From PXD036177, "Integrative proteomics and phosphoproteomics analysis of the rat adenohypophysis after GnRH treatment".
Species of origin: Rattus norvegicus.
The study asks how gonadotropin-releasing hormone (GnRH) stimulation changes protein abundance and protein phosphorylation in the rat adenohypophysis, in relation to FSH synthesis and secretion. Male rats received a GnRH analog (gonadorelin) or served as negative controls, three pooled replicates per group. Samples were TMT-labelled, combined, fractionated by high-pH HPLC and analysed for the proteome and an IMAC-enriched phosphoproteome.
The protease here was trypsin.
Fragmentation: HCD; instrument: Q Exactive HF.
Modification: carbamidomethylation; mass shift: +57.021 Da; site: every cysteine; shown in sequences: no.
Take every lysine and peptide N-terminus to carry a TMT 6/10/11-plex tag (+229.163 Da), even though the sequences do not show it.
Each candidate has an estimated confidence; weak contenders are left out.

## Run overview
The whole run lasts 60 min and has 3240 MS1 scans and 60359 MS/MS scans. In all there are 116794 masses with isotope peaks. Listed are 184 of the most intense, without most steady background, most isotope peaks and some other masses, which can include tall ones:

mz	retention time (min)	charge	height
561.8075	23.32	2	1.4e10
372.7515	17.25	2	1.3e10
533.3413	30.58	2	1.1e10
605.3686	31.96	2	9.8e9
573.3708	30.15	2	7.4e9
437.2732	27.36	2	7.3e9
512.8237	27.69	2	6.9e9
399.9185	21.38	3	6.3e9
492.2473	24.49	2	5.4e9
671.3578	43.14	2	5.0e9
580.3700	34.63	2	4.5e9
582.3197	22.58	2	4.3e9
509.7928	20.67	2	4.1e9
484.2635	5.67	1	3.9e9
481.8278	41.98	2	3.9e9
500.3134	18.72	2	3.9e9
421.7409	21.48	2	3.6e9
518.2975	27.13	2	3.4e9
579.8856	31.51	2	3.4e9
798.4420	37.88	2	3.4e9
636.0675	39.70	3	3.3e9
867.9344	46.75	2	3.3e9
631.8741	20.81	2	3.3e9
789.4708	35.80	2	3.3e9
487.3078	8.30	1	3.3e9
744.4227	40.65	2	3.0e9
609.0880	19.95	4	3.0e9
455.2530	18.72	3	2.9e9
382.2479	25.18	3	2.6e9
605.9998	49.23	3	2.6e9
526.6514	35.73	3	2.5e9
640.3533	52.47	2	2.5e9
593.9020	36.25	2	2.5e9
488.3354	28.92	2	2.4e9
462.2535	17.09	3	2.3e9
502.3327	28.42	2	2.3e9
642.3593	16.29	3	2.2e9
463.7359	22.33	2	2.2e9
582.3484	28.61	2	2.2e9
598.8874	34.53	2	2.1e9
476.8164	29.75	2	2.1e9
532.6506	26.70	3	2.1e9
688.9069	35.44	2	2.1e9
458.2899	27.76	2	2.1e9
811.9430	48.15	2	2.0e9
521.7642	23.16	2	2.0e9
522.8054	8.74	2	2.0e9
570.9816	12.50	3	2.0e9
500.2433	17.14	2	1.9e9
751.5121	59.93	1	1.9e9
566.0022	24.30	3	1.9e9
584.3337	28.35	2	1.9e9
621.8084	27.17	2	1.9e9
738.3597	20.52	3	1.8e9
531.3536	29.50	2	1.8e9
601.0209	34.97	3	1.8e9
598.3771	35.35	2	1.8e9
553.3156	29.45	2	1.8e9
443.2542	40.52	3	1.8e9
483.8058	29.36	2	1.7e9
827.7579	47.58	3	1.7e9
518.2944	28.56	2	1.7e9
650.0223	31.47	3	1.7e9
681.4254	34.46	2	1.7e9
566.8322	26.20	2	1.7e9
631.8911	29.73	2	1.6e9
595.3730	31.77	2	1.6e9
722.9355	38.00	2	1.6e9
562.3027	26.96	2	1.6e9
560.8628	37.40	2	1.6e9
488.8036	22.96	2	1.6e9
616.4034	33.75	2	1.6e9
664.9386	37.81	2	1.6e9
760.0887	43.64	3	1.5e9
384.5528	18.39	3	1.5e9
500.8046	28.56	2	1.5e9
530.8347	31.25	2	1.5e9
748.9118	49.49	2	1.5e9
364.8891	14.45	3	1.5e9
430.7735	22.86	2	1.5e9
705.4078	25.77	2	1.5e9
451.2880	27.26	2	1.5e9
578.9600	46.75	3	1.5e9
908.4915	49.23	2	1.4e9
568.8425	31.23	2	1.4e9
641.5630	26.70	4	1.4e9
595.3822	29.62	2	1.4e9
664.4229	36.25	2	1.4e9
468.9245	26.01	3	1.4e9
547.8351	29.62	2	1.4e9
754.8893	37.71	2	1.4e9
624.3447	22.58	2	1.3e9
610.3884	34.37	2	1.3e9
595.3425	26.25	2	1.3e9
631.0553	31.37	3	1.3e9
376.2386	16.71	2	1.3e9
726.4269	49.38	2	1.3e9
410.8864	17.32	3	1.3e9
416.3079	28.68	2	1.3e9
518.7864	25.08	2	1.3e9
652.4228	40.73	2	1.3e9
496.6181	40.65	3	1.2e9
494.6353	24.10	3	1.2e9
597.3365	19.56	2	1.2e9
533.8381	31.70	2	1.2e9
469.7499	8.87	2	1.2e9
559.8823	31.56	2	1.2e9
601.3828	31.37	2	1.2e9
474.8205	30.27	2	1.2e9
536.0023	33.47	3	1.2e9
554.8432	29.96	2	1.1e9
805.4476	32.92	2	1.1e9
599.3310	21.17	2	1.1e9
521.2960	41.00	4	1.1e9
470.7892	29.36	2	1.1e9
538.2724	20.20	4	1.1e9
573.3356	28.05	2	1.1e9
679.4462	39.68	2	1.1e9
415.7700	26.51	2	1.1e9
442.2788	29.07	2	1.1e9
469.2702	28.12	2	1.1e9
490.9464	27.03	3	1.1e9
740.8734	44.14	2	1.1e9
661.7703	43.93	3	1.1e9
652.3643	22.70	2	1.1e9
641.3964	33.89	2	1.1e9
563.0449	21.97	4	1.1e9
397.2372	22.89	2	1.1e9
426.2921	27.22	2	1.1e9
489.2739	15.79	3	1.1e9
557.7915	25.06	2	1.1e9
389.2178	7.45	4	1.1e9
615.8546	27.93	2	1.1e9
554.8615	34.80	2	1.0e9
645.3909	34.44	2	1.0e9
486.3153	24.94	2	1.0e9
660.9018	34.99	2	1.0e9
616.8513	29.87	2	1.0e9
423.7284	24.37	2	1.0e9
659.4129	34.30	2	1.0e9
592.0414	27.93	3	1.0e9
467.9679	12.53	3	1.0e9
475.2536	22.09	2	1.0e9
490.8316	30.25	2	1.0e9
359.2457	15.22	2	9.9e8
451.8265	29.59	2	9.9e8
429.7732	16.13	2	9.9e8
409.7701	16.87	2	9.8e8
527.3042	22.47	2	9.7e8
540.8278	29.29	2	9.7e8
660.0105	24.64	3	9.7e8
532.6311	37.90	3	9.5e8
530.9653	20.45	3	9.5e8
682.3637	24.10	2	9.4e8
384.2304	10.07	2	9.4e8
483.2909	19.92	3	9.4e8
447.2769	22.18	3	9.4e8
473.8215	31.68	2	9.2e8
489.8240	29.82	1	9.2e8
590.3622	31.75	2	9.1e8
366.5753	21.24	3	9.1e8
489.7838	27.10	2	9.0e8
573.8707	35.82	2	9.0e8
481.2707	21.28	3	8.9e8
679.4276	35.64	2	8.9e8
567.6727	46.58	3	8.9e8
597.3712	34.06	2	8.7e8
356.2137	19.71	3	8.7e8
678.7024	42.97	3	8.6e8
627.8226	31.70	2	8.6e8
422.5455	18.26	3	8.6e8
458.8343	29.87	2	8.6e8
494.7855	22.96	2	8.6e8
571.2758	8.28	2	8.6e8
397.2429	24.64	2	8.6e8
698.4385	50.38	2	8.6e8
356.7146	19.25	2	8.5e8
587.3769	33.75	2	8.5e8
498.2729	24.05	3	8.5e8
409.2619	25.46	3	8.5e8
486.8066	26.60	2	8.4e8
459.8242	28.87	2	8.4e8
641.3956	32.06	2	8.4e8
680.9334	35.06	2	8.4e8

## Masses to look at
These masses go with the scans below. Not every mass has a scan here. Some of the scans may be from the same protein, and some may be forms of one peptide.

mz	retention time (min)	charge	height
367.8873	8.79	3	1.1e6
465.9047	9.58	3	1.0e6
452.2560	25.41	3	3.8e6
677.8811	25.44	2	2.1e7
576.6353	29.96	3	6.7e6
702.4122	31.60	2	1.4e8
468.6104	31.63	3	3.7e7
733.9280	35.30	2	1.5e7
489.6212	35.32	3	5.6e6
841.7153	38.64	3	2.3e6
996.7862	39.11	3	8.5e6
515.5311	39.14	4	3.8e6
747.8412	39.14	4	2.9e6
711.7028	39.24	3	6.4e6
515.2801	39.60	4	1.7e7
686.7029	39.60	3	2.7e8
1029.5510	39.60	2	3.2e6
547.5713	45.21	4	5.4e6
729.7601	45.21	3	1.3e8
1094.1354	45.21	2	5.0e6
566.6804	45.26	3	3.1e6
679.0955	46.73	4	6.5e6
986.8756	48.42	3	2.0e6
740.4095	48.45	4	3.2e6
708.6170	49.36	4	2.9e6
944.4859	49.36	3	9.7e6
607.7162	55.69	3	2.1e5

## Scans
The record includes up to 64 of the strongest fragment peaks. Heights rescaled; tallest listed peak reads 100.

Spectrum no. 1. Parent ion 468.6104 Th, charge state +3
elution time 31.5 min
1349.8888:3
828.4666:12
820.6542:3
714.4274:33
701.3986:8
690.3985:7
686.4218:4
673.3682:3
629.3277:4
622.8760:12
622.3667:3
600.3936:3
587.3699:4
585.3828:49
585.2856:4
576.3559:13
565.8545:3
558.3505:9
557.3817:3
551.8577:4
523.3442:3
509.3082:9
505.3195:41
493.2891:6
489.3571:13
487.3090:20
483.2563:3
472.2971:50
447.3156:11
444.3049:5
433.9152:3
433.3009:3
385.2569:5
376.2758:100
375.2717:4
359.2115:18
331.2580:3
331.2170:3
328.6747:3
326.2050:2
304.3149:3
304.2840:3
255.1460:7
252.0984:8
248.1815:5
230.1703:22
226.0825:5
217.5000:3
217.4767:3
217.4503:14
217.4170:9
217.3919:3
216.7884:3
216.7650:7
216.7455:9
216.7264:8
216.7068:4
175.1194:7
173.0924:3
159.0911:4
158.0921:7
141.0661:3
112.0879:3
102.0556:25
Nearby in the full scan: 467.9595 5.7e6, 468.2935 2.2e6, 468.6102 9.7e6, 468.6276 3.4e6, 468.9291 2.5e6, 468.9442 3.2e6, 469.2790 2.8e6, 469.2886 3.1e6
Matched peaks:
y1 376.2758
y2 505.3195
y3 576.3559
y4 690.3985
b1 359.2115
b2 472.2971
b3 585.3828
b4 714.4274
b5 828.4666
y2-H2O 487.3090
y3-H2O 558.3505
y4-NH3 673.3682
a1 331.2170
a2 444.3049
a3 557.3817
imm E 102.0556
whole tag 230.1703
Proposed sequence: ELLENAEK
Reliability: good
Close rivals: EIIENAEK [speculative]

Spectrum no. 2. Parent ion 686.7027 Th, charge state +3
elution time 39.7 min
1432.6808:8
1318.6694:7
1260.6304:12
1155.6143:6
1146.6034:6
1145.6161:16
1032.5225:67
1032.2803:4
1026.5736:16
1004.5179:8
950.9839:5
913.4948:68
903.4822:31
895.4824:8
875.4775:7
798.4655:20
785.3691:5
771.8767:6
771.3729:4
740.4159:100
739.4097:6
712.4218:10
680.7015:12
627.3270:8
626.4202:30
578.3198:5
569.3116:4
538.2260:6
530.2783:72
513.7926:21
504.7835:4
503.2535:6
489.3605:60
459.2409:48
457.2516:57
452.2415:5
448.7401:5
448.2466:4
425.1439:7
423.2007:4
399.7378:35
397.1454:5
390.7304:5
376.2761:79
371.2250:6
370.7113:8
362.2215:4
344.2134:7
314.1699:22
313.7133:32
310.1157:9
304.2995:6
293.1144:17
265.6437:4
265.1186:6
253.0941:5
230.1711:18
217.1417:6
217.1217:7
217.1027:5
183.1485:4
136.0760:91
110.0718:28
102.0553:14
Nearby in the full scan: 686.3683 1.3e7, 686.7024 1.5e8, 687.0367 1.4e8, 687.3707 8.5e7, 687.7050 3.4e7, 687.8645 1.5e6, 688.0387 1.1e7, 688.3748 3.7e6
Matched peaks:
y1 376.2761
y2 489.3605
y3 626.4202
y3++ 313.7133
y4++ 371.2250
y5 798.4655
y5++ 399.7378
y6 913.4948
y6++ 457.2516
y7 1026.5736
y7++ 513.7926
y8 1155.6143
y8++ 578.3198
b1 344.2134
b2 459.2409
b3 530.2783
b4 627.3270
b5 740.4159
b6 903.4822
b7 1032.5225
b8 1145.6161
b9 1260.6304
b11 1432.6808
b12++ 785.3691
y4-H2O++ 362.2215
y5-H2O++ 390.7304
y6-H2O 895.4824
y6-H2O++ 448.2466
y6-NH3++ 448.7401
y7-H2O++ 504.7835
y8-H2O++ 569.3116
a5 712.4218
a6 875.4775
precursor-H2O+++ 680.7015
internal DH 253.0941
internal YE-CO 265.1186
internal YE 293.1144
internal GDH 310.1157
internal GDHL 423.2007
internal N(deam)GDH 425.1439
internal PLYE 503.2535
imm E 102.0553
imm H 110.0718
imm Y 136.0760
whole tag 230.1711
Proposed sequence: NDAPLYEIN(deam)GDHLK
Reliability: firm
Close rivals: none in contention

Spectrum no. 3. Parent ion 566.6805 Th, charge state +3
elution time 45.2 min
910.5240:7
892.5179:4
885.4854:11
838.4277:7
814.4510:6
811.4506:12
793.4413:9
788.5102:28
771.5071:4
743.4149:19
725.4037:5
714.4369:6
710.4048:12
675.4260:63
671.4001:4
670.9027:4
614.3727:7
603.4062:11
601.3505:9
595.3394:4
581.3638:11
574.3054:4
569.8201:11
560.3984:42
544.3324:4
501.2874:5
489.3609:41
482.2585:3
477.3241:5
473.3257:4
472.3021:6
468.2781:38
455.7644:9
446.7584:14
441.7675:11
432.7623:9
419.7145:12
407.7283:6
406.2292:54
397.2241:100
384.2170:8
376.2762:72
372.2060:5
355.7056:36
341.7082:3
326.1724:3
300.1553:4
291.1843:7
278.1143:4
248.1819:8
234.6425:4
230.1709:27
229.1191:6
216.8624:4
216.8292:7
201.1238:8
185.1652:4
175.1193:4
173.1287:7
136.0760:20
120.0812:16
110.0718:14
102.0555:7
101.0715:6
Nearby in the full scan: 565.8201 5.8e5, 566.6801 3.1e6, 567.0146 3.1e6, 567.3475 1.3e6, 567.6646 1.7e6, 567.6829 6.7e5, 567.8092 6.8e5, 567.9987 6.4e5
Matched peaks:
y1 376.2762
y2 489.3609
y3 560.3984
y4 675.4260
y5 788.5102
b2 468.2781
b2++ 234.6425
b3 581.3638
b3++ 291.1843
b4 710.4048
b4++ 355.7056
b5 811.4506
b5++ 406.2292
b6 910.5240
b6++ 455.7644
b8++ 569.8201
b5-H2O 793.4413
b5-H2O++ 397.2241
b6-H2O 892.5179
b6-H2O++ 446.7584
internal TV-CO 173.1287
internal TV 201.1238
internal IN(deam) 229.1191
internal IN(deam)A 300.1553
imm E 102.0555
imm H 110.0718
whole tag 230.1709
Proposed sequence: THIETVIN(deam)ALK
Reliability: firm
Close rivals: none in contention

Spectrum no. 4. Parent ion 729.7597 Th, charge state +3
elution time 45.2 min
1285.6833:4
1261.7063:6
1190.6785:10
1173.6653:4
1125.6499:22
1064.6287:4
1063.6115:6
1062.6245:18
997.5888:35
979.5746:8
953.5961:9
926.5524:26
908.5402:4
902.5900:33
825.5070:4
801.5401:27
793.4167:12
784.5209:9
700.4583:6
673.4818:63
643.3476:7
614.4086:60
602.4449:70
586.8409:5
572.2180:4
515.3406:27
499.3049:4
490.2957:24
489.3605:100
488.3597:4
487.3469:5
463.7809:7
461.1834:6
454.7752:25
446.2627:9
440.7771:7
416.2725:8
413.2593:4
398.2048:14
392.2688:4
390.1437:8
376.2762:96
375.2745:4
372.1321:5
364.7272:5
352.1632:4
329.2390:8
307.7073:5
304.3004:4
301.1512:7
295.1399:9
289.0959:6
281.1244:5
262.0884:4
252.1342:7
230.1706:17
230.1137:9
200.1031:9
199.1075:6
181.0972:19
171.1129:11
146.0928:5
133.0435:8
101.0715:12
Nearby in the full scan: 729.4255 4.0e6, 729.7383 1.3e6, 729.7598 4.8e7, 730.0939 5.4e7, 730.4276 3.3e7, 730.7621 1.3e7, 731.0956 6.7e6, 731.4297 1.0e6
Matched peaks:
y1 376.2762
y2 489.3605
y3 602.4449
y4 673.4818
y5 801.5401
y6 902.5900
y7 1062.6245
y8 1190.6785
y9 1261.7063
b1 329.2390
b2 416.2725
b3 515.3406
b4 614.4086
b6 825.5070
b7 926.5524
b8 997.5888
b9 1125.6499
b10 1285.6833
y5-NH3 784.5209
y8-H2O++ 586.8409
b7-H2O 908.5402
b8-H2O 979.5746
a3 487.3469
internal PT-CO 171.1129
internal PT-H2O 181.0972
internal PT 199.1075
internal AQ 200.1031
internal TQ 230.1137
internal CT 262.0884
internal QC 289.0959
internal TAQ 301.1512
internal QCT-H2O 372.1321
internal QCT 390.1437
internal PTAQ 398.2048
internal TAQC 461.1834
imm Q 101.0715
imm C(cam) 133.0435
whole tag 230.1706
Proposed sequence: VSVVNPTAQCTQALLK
Reliability: firm
Close rivals: none in contention

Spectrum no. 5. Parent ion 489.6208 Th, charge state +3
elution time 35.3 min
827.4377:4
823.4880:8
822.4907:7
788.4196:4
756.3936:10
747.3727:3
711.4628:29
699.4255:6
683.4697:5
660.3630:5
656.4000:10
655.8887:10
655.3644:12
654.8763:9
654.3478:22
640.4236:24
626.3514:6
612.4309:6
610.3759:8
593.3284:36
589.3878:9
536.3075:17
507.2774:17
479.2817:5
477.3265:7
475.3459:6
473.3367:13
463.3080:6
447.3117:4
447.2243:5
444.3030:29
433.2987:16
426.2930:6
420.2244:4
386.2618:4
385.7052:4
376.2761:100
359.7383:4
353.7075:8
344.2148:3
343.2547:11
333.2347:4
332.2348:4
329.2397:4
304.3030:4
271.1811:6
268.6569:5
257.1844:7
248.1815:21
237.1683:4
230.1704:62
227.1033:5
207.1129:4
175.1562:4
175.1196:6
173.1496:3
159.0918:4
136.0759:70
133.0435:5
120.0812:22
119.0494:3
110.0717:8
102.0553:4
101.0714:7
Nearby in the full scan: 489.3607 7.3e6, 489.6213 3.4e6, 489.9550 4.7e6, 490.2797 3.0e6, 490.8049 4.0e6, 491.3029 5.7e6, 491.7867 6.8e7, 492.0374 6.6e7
Matched peaks:
y1 376.2761
y2 536.3075
y2++ 268.6569
y3 593.3284
y4 756.3936
y5 827.4377
b1 343.2547
b2 444.3030
b4 640.4236
b5 711.4628
b2-H2O 426.2930
a4 612.4309
a5 683.4697
imm C(cam) 133.0435
imm Y 136.0759
whole tag 230.1704
Proposed sequence: LTPVAYGCK
Reliability: firm
Close rivals: none in contention

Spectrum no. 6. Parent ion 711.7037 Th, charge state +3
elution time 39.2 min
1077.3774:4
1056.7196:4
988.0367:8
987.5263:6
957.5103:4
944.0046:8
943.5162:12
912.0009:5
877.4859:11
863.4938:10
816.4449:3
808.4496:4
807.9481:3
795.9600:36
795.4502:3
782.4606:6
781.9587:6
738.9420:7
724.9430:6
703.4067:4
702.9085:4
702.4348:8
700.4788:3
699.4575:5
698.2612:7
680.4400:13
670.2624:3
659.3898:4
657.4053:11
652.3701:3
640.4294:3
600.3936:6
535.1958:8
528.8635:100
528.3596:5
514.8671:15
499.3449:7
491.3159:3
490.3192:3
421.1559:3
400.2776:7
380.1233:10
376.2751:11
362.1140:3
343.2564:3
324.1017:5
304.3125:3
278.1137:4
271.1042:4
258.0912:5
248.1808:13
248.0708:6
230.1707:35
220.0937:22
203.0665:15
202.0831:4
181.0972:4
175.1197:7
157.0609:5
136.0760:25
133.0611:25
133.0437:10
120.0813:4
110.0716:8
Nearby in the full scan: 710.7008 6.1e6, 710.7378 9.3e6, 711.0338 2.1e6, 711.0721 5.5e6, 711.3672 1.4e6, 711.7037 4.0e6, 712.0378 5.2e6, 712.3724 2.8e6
Matched peaks:
y1 133.0611
y2 220.0937
y3 380.1233
y8 1077.3774
b2 400.2776
b3 499.3449
b4 600.3936
b5 699.4575
b6 1056.7196
b6++ 528.8635
b8++ 657.4053
b9++ 738.9420
b10++ 795.9600
b11++ 877.4859
b12++ 957.5103
y2-H2O 202.0831
y2-NH3 203.0665
y3-H2O 362.1140
internal CS 248.0708
internal PC 258.0912
internal YN 278.1137
internal CY 324.1017
internal PCY 421.1559
internal PCYN 535.1958
internal PCYNY 698.2612
imm C(cam) 133.0437
imm Y 136.0760
whole tag 230.1707
Proposed sequence: GLVTVKPCYNYCSN
Reliability: firm
Close rivals: none in contention

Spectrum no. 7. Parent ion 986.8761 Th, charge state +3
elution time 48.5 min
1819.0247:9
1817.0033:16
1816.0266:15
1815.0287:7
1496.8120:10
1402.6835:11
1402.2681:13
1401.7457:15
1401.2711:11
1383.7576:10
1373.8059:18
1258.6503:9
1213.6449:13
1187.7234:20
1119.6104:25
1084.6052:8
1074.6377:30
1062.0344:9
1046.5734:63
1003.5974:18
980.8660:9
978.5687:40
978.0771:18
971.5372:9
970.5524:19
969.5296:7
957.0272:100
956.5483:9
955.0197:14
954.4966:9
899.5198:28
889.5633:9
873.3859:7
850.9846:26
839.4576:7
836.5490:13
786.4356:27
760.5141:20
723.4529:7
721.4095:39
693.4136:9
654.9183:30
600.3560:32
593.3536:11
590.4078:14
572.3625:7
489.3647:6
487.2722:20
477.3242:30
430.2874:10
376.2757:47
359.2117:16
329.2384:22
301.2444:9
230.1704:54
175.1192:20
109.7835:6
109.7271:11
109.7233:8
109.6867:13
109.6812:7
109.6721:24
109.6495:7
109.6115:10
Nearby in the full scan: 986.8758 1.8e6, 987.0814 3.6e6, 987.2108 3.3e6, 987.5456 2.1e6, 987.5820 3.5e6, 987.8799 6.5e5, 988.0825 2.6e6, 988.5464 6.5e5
Matched peaks:
y1 376.2757
y2 489.3647
y4 723.4529
y5 836.5490
y7++ 654.9183
y10++ 850.9846
y12++ 957.0272
y15++ 1119.6104
b1 329.2384
b2 430.2874
b3 593.3536
b4 721.4095
b7 1046.5734
b9 1258.6503
b14++ 1062.0344
a1 301.2444
a4 693.4136
precursor-H2O+++ 980.8660
whole tag 230.1704
Proposed sequence: VTYQPLDPDNYDKDLSFIK
Reliability: firm
Close rivals: none in contention

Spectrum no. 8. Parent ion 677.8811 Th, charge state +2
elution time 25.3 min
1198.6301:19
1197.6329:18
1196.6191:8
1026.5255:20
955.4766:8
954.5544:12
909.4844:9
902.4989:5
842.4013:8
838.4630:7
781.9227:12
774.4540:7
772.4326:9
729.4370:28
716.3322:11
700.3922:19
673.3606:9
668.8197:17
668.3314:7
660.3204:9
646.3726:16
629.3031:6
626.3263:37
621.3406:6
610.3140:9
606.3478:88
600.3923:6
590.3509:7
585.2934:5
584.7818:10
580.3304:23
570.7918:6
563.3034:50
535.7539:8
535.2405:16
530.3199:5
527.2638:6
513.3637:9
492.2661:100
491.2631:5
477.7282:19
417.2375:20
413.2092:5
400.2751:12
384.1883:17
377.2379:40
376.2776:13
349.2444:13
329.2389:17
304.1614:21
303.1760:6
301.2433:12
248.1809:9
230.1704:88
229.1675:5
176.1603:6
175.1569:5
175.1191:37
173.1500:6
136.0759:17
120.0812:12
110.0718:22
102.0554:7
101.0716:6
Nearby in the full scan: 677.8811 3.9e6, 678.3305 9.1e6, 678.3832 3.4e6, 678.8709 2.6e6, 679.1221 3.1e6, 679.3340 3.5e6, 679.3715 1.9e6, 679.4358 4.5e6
Matched peaks:
y1 175.1191
y2 304.1614
y5 626.3263
y7 842.4013
y8 955.4766
y9 1026.5255
b1 329.2389
b2 400.2751
b3 513.3637
b4 600.3923
b5 729.4370
b7 954.5544
y3-NH3 384.1883
a1 301.2433
imm Q 101.0716
imm E 102.0554
whole tag 230.1704
Proposed sequence: VALSEPQPER
Reliability: firm
Close rivals: none in contention

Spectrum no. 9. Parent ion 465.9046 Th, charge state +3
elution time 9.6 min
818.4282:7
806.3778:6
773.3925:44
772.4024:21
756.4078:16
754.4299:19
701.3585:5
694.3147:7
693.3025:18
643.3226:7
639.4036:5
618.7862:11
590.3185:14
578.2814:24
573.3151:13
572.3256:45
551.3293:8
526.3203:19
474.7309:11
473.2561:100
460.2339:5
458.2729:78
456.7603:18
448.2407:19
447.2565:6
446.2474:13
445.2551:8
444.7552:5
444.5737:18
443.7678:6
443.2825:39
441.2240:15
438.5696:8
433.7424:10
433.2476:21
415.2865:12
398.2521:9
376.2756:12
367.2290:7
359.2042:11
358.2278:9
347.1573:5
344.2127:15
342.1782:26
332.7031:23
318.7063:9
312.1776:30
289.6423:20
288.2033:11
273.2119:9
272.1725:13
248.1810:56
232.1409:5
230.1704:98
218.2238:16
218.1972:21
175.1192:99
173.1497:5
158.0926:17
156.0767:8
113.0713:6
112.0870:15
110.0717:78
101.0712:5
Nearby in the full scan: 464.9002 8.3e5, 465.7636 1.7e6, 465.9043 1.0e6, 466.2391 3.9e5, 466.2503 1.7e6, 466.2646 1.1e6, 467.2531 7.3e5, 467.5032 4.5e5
Matched peaks: nothing assigned
Proposed sequence: unknown

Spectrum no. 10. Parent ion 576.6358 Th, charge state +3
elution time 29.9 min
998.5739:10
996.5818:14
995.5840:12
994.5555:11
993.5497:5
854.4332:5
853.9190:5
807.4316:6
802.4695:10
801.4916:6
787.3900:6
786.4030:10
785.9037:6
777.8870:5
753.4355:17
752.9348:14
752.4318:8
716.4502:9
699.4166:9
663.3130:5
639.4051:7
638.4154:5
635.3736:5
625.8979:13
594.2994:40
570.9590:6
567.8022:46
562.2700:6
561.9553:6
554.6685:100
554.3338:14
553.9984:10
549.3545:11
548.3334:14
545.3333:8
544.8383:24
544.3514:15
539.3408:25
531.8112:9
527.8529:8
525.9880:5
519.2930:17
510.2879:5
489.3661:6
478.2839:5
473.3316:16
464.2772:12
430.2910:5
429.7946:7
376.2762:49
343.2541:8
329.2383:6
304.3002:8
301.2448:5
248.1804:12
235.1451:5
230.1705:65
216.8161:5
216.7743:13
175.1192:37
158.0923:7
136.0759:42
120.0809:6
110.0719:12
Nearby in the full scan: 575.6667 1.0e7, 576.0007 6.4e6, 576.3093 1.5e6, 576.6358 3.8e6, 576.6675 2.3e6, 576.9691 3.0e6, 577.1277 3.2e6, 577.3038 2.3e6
Matched peaks: nothing assigned
Proposed sequence: no reliable match

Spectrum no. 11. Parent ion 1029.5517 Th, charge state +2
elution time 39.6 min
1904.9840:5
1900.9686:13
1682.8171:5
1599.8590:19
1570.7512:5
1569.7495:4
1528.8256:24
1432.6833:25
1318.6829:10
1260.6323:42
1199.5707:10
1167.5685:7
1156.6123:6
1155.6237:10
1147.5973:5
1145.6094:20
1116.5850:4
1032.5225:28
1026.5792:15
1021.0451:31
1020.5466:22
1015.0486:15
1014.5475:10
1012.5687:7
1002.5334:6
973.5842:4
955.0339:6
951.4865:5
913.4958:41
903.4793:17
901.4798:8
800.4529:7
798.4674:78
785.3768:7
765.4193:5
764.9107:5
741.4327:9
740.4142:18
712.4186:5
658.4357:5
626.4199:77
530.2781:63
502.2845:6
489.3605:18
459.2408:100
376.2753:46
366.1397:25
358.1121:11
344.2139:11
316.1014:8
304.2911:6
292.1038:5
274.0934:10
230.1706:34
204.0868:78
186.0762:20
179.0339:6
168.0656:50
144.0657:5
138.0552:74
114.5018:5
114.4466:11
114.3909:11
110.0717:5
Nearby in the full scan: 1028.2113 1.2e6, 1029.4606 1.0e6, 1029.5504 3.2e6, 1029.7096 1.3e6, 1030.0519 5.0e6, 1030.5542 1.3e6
Same neutral mass as scan 2, at another charge and at about the same time. Recurring here: that scan's b12++, y1, y2, y3, y5, y6, y7 and y8.
Matched peaks:
y1 376.2753
y2 489.3605
y3 626.4199
y5 798.4674
y6 913.4958
y7 1026.5792
y8 1155.6237
y9 1318.6829
y11 1528.8256
y11++ 764.9107
y12 1599.8590
b1 344.2139
b2 459.2408
b3 530.2781
b5 740.4142
b6 903.4793
b7 1032.5225
b8 1145.6094
b9 1260.6323
b11 1432.6833
b12 1569.7495
b12++ 785.3768
b13 1682.8171
a3 502.2845
a5 712.4186
precursor-H2O++ 1020.5466
precursor-NH3++ 1021.0451
imm H 110.0717
whole tag 230.1706
y11++ isotope 765.4193
b12 isotope 1570.7512
Proposed sequence: NDAPLYEIN(deam)GDHLK
Reliability: firm
Close rivals: none in contention

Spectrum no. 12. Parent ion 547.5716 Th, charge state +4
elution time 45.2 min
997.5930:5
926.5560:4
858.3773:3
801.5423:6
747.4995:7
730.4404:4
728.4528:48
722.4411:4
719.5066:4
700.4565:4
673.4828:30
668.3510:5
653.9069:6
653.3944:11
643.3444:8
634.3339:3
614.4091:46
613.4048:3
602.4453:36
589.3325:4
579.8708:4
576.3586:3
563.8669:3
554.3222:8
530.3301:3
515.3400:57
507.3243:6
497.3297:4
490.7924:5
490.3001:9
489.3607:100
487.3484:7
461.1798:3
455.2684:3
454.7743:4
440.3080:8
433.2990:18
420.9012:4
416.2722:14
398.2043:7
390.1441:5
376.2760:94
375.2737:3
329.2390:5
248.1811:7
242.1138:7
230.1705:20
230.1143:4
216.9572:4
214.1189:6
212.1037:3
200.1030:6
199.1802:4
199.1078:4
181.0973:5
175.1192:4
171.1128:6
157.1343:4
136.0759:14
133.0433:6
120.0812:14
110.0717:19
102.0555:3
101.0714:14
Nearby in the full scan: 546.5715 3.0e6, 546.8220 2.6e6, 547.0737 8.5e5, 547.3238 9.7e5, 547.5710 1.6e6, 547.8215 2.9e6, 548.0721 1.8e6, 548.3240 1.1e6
Same neutral mass as scan 4, in a different charge state and at about the same time. Recurring here: scan 4's b4, b7, b8, y1, y2, y3, y4 and y5.
Matched peaks:
y1 376.2760
y2 489.3607
y3 602.4453
y4 673.4828
y5 801.5423
b1 329.2390
b2 416.2722
b3 515.3400
b4 614.4091
b5 728.4528
b7 926.5560
b8 997.5930
b3-H2O 497.3297
a3 487.3484
a5 700.4565
internal PT-CO 171.1128
internal PT-H2O 181.0973
internal PT 199.1078
internal AQ 200.1030
internal NP 212.1037
internal VN 214.1189
internal TQ 230.1143
internal QCT 390.1441
internal PTAQ 398.2043
internal TAQC 461.1798
imm Q 101.0714
imm C(cam) 133.0433
whole tag 230.1705
Proposed sequence: VSVVNPTAQCTQALLK
Reliability: firm
Close rivals: none in contention

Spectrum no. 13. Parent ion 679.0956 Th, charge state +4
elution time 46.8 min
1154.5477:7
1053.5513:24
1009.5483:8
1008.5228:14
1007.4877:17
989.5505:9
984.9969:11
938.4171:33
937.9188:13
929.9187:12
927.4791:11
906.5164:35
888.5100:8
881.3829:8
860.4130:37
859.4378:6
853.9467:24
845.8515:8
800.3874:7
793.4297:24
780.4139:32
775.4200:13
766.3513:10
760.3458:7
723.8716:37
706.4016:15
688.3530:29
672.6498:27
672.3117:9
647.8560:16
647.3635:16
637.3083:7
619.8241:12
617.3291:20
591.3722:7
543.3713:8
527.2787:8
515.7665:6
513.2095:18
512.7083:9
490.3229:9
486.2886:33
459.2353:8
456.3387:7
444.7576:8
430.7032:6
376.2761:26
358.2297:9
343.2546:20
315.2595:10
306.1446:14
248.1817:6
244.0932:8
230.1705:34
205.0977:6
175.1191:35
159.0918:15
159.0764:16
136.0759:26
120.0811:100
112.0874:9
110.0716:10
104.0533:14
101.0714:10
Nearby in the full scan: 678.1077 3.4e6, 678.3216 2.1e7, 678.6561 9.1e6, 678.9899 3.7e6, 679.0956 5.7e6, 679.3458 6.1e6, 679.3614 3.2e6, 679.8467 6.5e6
Matched peaks:
y1 175.1191
y4 637.3083
y5 766.3513
y6 881.3829
y7++ 619.8241
y8++ 688.3530
y8+++ 459.2353
y9++ 723.8716
y10++ 780.4139
y11++ 853.9467
y12++ 927.4791
y13++ 984.9969
b1 358.2297
b2 486.2886
b3 617.3291
b5 860.4130
b6 1007.4877
b7 1154.5477
internal QD 244.0932
imm Q 101.0714
imm M 104.0533
imm H 110.0716
imm R-NH3 112.0874
imm F 120.0811
imm W 159.0918
whole tag 230.1705
Proposed sequence: QQMQDFFLAHKDEEWFR
Reliability: firm
Close rivals: none in contention

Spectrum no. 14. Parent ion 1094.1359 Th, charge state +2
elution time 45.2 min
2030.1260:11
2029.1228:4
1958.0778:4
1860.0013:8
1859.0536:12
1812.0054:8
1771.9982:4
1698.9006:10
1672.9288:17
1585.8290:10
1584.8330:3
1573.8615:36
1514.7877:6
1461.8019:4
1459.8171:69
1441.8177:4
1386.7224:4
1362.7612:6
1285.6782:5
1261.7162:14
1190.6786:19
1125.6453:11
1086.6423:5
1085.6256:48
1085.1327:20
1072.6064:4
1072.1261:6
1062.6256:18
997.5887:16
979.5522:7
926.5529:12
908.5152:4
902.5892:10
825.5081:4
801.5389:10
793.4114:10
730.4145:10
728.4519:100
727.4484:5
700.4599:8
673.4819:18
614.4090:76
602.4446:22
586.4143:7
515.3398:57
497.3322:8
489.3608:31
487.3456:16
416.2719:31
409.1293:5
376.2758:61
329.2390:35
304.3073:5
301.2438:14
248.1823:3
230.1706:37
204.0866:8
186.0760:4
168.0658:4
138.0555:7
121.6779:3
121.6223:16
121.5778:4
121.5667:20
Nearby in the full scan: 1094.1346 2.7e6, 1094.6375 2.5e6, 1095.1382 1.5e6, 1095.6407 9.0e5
Same neutral mass as scan 4, in a different charge state and at about the same time. The peaks in common include that scan's y2, y3, y4, y5, y6, y7, y8 and y9.
Matched peaks:
y1 376.2758
y2 489.3608
y3 602.4446
y4 673.4819
y5 801.5389
y6 902.5892
y7 1062.6256
y8 1190.6786
y9 1261.7162
y10 1362.7612
y11 1459.8171
y11++ 730.4145
y12 1573.8615
y13 1672.9288
y14 1771.9982
b1 329.2390
b2 416.2719
b3 515.3398
b4 614.4090
b5 728.4519
b6 825.5081
b7 926.5529
b8 997.5887
b9 1125.6453
b10 1285.6782
b11 1386.7224
b12 1514.7877
b13 1585.8290
b14 1698.9006
b15 1812.0054
y11-H2O 1441.8177
b3-H2O 497.3322
a1 301.2438
a3 487.3456
a4 586.4143
a5 700.4599
precursor-H2O++ 1085.1327
precursor-NH3++ 1085.6256
whole tag 230.1706
Proposed sequence: VSVVNPTAQCTQALLK
Reliability: firm
Close rivals: none in contention

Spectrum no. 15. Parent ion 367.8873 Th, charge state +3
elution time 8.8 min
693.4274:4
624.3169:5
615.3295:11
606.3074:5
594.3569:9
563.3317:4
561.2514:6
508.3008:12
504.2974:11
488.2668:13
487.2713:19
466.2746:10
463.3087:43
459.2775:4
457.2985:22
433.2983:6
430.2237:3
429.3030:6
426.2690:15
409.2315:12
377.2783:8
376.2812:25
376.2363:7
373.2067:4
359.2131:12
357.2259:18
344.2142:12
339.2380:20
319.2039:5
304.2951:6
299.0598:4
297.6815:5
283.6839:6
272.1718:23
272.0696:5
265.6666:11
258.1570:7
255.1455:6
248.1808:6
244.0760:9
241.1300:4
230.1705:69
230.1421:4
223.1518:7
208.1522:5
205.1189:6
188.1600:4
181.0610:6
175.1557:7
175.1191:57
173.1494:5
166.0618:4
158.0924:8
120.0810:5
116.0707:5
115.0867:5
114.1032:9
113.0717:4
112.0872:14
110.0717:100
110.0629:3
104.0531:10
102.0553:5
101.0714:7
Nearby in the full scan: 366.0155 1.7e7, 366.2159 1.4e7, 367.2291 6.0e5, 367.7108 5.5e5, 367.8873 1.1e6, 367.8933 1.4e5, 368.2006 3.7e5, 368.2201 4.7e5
Matched peaks:
y1 175.1191
y2 272.1718
y3 409.2315
y3++ 205.1189
y4 508.3008
b1 344.2142
b2 457.2985
b3 594.3569
b3++ 297.6815
b4 693.4274
y1-NH3 158.0924
y2-NH3 255.1455
a2 429.3030
imm H 110.0717
imm R-NH3 112.0872
whole tag 230.1705
Proposed sequence: NIHVHPR
Reliability: firm
Close rivals: none in contention

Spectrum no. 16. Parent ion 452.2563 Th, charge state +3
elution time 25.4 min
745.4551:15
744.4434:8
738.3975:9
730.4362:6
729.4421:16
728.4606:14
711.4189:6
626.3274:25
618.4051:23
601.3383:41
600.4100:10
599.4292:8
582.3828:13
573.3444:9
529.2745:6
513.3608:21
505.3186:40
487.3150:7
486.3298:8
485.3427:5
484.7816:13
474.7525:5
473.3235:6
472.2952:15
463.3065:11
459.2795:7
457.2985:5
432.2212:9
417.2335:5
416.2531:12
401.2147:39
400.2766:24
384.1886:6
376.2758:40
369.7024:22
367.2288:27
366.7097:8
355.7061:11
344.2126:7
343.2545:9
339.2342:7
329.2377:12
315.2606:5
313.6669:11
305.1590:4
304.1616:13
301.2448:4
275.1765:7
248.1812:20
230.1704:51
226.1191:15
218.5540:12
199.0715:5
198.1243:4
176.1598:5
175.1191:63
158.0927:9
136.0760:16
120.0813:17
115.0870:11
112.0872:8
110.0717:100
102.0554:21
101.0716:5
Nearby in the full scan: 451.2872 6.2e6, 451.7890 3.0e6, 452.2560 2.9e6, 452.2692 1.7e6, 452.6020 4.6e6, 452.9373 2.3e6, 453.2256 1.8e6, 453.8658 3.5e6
Same neutral mass as scan 8, at another charge and at about the same time. The peaks in common include that scan's b1, b2, b3, b5, y1, y2 and y5.
Matched peaks:
y1 175.1191
y2 304.1616
y3 401.2147
y4 529.2745
y5 626.3274
y5++ 313.6669
b1 329.2377
b2 400.2766
b3 513.3608
b5 729.4421
y1-NH3 158.0927
y3-NH3 384.1886
b4-H2O 582.3828
b5-H2O 711.4189
a1 301.2448
imm Q 101.0716
imm E 102.0554
imm R-NH3 112.0872
whole tag 230.1704
Proposed sequence: VALSEPQPER
Reliability: firm
Close rivals: none in contention

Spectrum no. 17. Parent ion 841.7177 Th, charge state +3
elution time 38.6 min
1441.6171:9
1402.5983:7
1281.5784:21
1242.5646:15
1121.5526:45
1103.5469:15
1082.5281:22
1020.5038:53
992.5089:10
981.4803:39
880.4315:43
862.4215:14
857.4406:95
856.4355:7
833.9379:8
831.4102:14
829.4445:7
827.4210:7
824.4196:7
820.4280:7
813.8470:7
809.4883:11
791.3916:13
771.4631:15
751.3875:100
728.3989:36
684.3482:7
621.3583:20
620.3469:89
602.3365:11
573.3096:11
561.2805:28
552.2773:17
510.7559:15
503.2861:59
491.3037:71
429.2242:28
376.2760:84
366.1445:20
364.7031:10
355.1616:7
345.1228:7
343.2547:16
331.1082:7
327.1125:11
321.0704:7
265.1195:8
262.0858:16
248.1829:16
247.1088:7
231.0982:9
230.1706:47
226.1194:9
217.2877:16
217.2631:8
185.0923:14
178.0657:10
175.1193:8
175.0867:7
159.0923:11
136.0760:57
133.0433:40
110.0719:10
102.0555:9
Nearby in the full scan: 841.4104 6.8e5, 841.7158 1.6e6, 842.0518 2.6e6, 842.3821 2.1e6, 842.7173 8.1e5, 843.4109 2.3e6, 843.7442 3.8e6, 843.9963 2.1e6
Matched peaks:
y1 376.2760
y2 491.3037
y3 620.3469
y4 751.3875
y5 880.4315
y6 981.4803
y7 1082.5281
y8 1242.5646
y9 1402.5983
b1 343.2547
b2 503.2861
b4 728.3989
b5 857.4406
b6 1020.5038
b7 1121.5526
b8 1281.5784
b9 1441.6171
y3-H2O 602.3365
y5-H2O 862.4215
b7-H2O 1103.5469
a5 829.4445
a6 992.5089
internal PQ 226.1194
internal TE 231.0982
internal YT-H2O 247.1088
internal TC 262.0858
internal YT 265.1195
internal CC 321.0704
internal PQE 355.1616
imm E 102.0555
imm C(cam) 133.0433
imm Y 136.0760
whole tag 230.1706
Proposed sequence: ICPQEYTCCTTEMEDK
Reliability: firm
Close rivals: none in contention

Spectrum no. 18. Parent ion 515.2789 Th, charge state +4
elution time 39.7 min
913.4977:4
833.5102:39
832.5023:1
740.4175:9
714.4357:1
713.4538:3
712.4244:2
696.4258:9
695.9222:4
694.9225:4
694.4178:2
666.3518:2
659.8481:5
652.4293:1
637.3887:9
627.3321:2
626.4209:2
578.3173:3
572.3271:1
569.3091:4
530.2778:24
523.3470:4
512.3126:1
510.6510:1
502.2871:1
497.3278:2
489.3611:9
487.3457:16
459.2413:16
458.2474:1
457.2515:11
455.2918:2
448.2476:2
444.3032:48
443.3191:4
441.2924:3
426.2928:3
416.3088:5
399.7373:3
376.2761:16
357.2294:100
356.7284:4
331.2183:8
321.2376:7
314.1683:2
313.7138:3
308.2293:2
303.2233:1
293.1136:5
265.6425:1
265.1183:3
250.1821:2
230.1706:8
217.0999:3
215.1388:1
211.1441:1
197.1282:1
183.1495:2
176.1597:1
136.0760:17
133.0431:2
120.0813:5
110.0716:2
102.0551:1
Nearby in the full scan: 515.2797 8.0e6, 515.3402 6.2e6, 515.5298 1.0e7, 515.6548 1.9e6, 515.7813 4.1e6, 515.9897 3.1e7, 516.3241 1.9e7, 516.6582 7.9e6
Same neutral mass as scan 2, at another charge and at about the same time. The peaks in common include scan 2's y1, y2, y3, y3++, y5++, y6, y6++ and y8++.
Matched peaks:
y1 376.2761
y2 489.3611
y3 626.4209
y3++ 313.7138
y5++ 399.7373
y6 913.4977
y6++ 457.2515
y8++ 578.3173
y9++ 659.8481
b2 459.2413
b3 530.2778
b4 627.3321
b5 740.4175
y6-H2O++ 448.2476
y8-H2O++ 569.3091
a3 502.2871
a5 712.4244
imm E 102.0551
imm H 110.0716
imm Y 136.0760
whole tag 230.1706
Proposed sequence: NDAPLYEIN(deam)GDHLK
Reliability: firm
Close rivals: none in contention

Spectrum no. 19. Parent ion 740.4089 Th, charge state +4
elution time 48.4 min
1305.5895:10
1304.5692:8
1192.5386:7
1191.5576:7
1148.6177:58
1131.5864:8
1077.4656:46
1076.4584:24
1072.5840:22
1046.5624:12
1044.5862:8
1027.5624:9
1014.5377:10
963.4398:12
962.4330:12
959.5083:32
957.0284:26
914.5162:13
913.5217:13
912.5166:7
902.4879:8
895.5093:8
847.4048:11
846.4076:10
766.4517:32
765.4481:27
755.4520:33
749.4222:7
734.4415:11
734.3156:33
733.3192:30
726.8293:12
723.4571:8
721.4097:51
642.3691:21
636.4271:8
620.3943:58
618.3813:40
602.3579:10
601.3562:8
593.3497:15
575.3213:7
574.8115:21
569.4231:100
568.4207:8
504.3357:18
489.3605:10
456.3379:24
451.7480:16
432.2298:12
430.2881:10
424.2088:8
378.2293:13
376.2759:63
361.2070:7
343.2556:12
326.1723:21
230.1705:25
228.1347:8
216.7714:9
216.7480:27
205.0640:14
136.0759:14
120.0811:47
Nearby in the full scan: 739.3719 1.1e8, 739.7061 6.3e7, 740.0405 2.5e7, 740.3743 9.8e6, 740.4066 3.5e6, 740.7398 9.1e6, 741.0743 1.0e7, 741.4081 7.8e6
Same neutral mass as scan 7, at another charge and at about the same time. The peaks in common include scan 7's b2, b3, b4, b7, y1, y2, y4 and y12++.
Matched peaks:
y1 376.2759
y2 489.3605
y3 636.4271
y4 723.4571
y12++ 957.0284
y13++ 1014.5377
b2 430.2881
b3 593.3497
b4 721.4097
b7 1046.5624
b6-NH3 914.5162
internal PLD 326.1723
imm F 120.0811
imm Y 136.0759
whole tag 230.1705
Proposed sequence: VTYQPLDPDNYDKDLSFIK
Reliability: firm
Close rivals: none in contention
Apparently also in the isolation window: DASDDLDDLNFFNQK [z=3] - y2 504.3357, y3 618.3813, b5 733.3192, y4 765.4481, b6 846.4076, y5 912.5166, b8 1076.4584

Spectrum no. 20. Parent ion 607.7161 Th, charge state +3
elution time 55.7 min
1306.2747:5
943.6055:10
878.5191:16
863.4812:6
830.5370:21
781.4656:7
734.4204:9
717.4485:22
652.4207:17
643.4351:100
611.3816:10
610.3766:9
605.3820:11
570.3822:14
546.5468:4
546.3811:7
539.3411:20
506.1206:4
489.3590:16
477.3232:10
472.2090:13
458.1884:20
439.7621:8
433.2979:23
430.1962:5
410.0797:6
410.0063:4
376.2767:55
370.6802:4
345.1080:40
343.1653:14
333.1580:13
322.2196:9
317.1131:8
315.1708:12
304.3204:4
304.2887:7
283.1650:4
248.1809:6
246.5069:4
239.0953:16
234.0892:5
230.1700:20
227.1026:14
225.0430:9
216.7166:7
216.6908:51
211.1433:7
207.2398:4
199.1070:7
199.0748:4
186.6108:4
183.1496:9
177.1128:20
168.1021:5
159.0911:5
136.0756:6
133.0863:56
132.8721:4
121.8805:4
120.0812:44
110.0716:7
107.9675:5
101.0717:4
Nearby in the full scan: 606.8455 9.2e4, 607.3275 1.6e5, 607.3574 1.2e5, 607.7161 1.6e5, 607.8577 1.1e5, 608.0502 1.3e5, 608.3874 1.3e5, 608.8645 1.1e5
Matched peaks:
y1 376.2767
y2 489.3590
y3 652.4207
y4 781.4656
y5 878.5191
y5++ 439.7621
b3 570.3822
b4 717.4485
b5 830.5370
b6 943.6055
imm Q 101.0717
imm F 120.0812
imm Y 136.0756
whole tag 230.1700
Proposed sequence: QLVFLLPEYLK
Reliability: firm
Close rivals: none in contention

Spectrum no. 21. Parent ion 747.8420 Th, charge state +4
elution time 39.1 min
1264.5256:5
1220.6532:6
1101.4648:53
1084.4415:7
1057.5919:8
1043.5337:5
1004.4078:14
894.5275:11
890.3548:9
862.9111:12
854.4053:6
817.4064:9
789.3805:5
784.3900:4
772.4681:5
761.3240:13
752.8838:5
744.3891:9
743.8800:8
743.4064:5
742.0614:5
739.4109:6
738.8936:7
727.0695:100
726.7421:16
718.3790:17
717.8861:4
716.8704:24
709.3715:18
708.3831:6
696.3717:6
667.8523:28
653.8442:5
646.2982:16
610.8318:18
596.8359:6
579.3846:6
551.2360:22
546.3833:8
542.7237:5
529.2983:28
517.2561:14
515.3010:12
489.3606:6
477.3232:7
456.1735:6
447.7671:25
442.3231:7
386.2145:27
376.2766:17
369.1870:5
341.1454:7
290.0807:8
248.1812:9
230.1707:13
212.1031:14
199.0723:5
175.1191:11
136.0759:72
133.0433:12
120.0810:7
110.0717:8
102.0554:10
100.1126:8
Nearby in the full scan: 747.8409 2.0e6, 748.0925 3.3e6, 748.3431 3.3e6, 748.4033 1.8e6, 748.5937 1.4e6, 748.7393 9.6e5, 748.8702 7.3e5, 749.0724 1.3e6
Matched peaks:
y1 175.1191
y3 386.2145
y4 517.2561
y5 646.2982
y6 761.3240
y8 1004.4078
y9 1101.4648
y9++ 551.2360
y10 1264.5256
b2 442.3231
b3 579.3846
b6 894.5275
b6++ 447.7671
b7 1057.5919
b7++ 529.2983
b8 1220.6532
b8++ 610.8318
b9++ 667.8523
b10++ 718.3790
b12++ 862.9111
y3-NH3 369.1870
y9-NH3 1084.4415
y9-NH3++ 542.7237
b10-H2O++ 709.3715
b11-H2O++ 789.3805
b12-NH3++ 854.4053
internal PN 212.1031
internal CE 290.0807
internal PNE 341.1454
internal PNED 456.1735
imm E 102.0554
imm H 110.0717
imm C(cam) 133.0433
imm Y 136.0759
whole tag 230.1707
Proposed sequence: IVHSLDYYNTCEYPNEDEMPNR
Reliability: firm
Close rivals: none in contention

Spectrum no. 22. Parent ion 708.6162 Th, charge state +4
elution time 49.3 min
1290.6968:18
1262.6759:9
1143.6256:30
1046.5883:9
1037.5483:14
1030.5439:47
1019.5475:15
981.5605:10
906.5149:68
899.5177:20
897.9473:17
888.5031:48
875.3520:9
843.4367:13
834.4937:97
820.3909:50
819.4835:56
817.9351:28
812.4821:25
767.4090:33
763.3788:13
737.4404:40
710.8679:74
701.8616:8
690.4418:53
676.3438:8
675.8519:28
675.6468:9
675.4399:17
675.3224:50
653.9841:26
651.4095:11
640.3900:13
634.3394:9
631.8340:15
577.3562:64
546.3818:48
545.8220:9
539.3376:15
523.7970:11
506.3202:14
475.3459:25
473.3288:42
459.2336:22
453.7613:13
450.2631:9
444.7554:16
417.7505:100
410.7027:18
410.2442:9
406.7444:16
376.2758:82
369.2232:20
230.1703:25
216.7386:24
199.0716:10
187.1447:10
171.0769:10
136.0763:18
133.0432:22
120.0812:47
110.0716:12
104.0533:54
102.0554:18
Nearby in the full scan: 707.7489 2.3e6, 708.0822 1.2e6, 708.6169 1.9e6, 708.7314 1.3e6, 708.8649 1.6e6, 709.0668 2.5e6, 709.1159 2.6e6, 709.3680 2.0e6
Matched peaks:
y1 376.2758
y2 475.3459
y3 546.3818
y5 812.4821
y5++ 406.7444
y6 899.5177
y6++ 450.2631
y7 1046.5883
y7++ 523.7970
y9 1262.6759
y9++ 631.8340
y11++ 710.8679
y12++ 767.4090
y13++ 817.9351
y14++ 897.9473
b2 506.3202
b3 577.3562
b4 690.4418
b5 819.4835
b6 906.5149
b7 1037.5483
y11-H2O++ 701.8616
b6-H2O 888.5031
b7-H2O 1019.5475
imm E 102.0554
imm M 104.0533
imm H 110.0716
imm F 120.0812
imm C(cam) 133.0432
imm Y 136.0763
whole tag 230.1703
Proposed sequence: YLALESMCTLASSEFSHEAVK
Reliability: firm
Close rivals: none in contention

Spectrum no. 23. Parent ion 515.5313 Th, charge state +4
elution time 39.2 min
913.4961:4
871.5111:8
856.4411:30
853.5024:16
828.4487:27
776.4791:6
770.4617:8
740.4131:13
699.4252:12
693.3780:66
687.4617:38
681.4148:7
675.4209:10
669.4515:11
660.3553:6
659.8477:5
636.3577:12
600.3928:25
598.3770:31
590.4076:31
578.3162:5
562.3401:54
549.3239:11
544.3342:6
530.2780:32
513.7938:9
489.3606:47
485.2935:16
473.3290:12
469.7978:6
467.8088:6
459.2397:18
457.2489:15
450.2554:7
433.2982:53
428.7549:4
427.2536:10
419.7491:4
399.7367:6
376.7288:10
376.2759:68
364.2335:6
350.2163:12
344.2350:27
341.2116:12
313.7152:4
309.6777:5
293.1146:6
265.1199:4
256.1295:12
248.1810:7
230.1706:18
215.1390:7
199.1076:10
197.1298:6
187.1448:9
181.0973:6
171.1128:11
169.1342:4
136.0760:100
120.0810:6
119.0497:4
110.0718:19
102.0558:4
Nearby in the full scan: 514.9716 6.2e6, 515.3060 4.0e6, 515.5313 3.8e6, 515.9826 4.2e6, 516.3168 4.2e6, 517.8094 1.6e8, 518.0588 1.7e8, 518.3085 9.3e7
Matched peaks:
y1 376.2759
y2 489.3606
y3++ 313.7152
y5++ 399.7367
y6 913.4961
y6++ 457.2489
y7++ 513.7938
y8++ 578.3162
y9++ 659.8477
b2 459.2397
b3 530.2780
b5 740.4131
imm E 102.0558
imm H 110.0718
imm Y 136.0760
whole tag 230.1706
y9++ isotope 660.3553
Proposed sequence: NDAPLYEIN(deam)GDHLK selected as M+1
Reliability: good
Close rivals: none in contention

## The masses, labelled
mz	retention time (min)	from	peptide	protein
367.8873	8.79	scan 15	NIHVHPR	Pfkfb2
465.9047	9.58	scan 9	unknown	-
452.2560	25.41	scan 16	VALSEPQPER	Srrt
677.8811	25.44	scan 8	VALSEPQPER	Srrt
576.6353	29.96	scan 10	unknown	-
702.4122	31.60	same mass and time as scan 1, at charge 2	ELLENAEK	Gpc4
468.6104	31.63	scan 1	ELLENAEK	Gpc4
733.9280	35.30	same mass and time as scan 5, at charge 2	LTPVAYGCK	Pfkfb2 (or a close relative)
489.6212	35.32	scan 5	LTPVAYGCK	Pfkfb2 (or a close relative)
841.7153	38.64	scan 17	ICPQEYTCCTTEMEDK	a variant or close relative of Gpc4
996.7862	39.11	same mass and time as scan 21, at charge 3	IVHSLDYYNTCEYPNEDEMPNR	Srrt
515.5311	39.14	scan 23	NDAPLYEIN(deam)GDHLK selected as M+1	Gpc4
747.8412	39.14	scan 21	IVHSLDYYNTCEYPNEDEMPNR	Srrt
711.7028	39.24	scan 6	GLVTVKPCYNYCSN	Gpc4
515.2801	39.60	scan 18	NDAPLYEIN(deam)GDHLK	Gpc4
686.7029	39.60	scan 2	NDAPLYEIN(deam)GDHLK	Gpc4
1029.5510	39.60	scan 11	NDAPLYEIN(deam)GDHLK	Gpc4
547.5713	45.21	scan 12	VSVVNPTAQCTQALLK	Gpc4
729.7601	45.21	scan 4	VSVVNPTAQCTQALLK	Gpc4
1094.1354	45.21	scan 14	VSVVNPTAQCTQALLK	Gpc4
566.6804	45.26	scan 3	THIETVIN(deam)ALK	Ap2a2
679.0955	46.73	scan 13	QQMQDFFLAHKDEEWFR	Srrt
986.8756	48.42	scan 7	VTYQPLDPDNYDKDLSFIK	Pfkfb2
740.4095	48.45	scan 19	VTYQPLDPDNYDKDLSFIK	Pfkfb2
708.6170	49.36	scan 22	YLALESMCTLASSEFSHEAVK	Ap2a2
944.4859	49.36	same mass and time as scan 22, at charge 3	YLALESMCTLASSEFSHEAVK	Ap2a2
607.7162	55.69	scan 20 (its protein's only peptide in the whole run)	QLVFLLPEYLK	Rnaseh2b (rests on one peptide)

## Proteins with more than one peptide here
- Scans 1, 2, 4, 6, 11, 12, 14, 17, 18 and 23: 5 peptides of Glypican 4 (Gpc4, Q642B0) or of its close relatives.
- Scans 3 and 22: 2 peptides of AP-2 complex subunit alpha-2 (Ap2a2, P18484). These scans cover residues 346-377 of its 938 residues.
- Scans 5, 7, 15 and 19: 3 peptides of 6-phosphofructo-2-kinase/fructose-2,6-bisphosphatase 2 (Pfkfb2, Q9JJH5). These scans cover residues 202-220, 247-253 and 426-434 of its 557 residues. 1 of the peptides could also come from a close relative.
- Scans 8, 13, 16 and 21: 3 peptides of Arsenite-resistance protein 2 (Srrt, A0A8I6AM26). These scans cover residues 182-198, 449-458 and 617-638 of its 874 residues.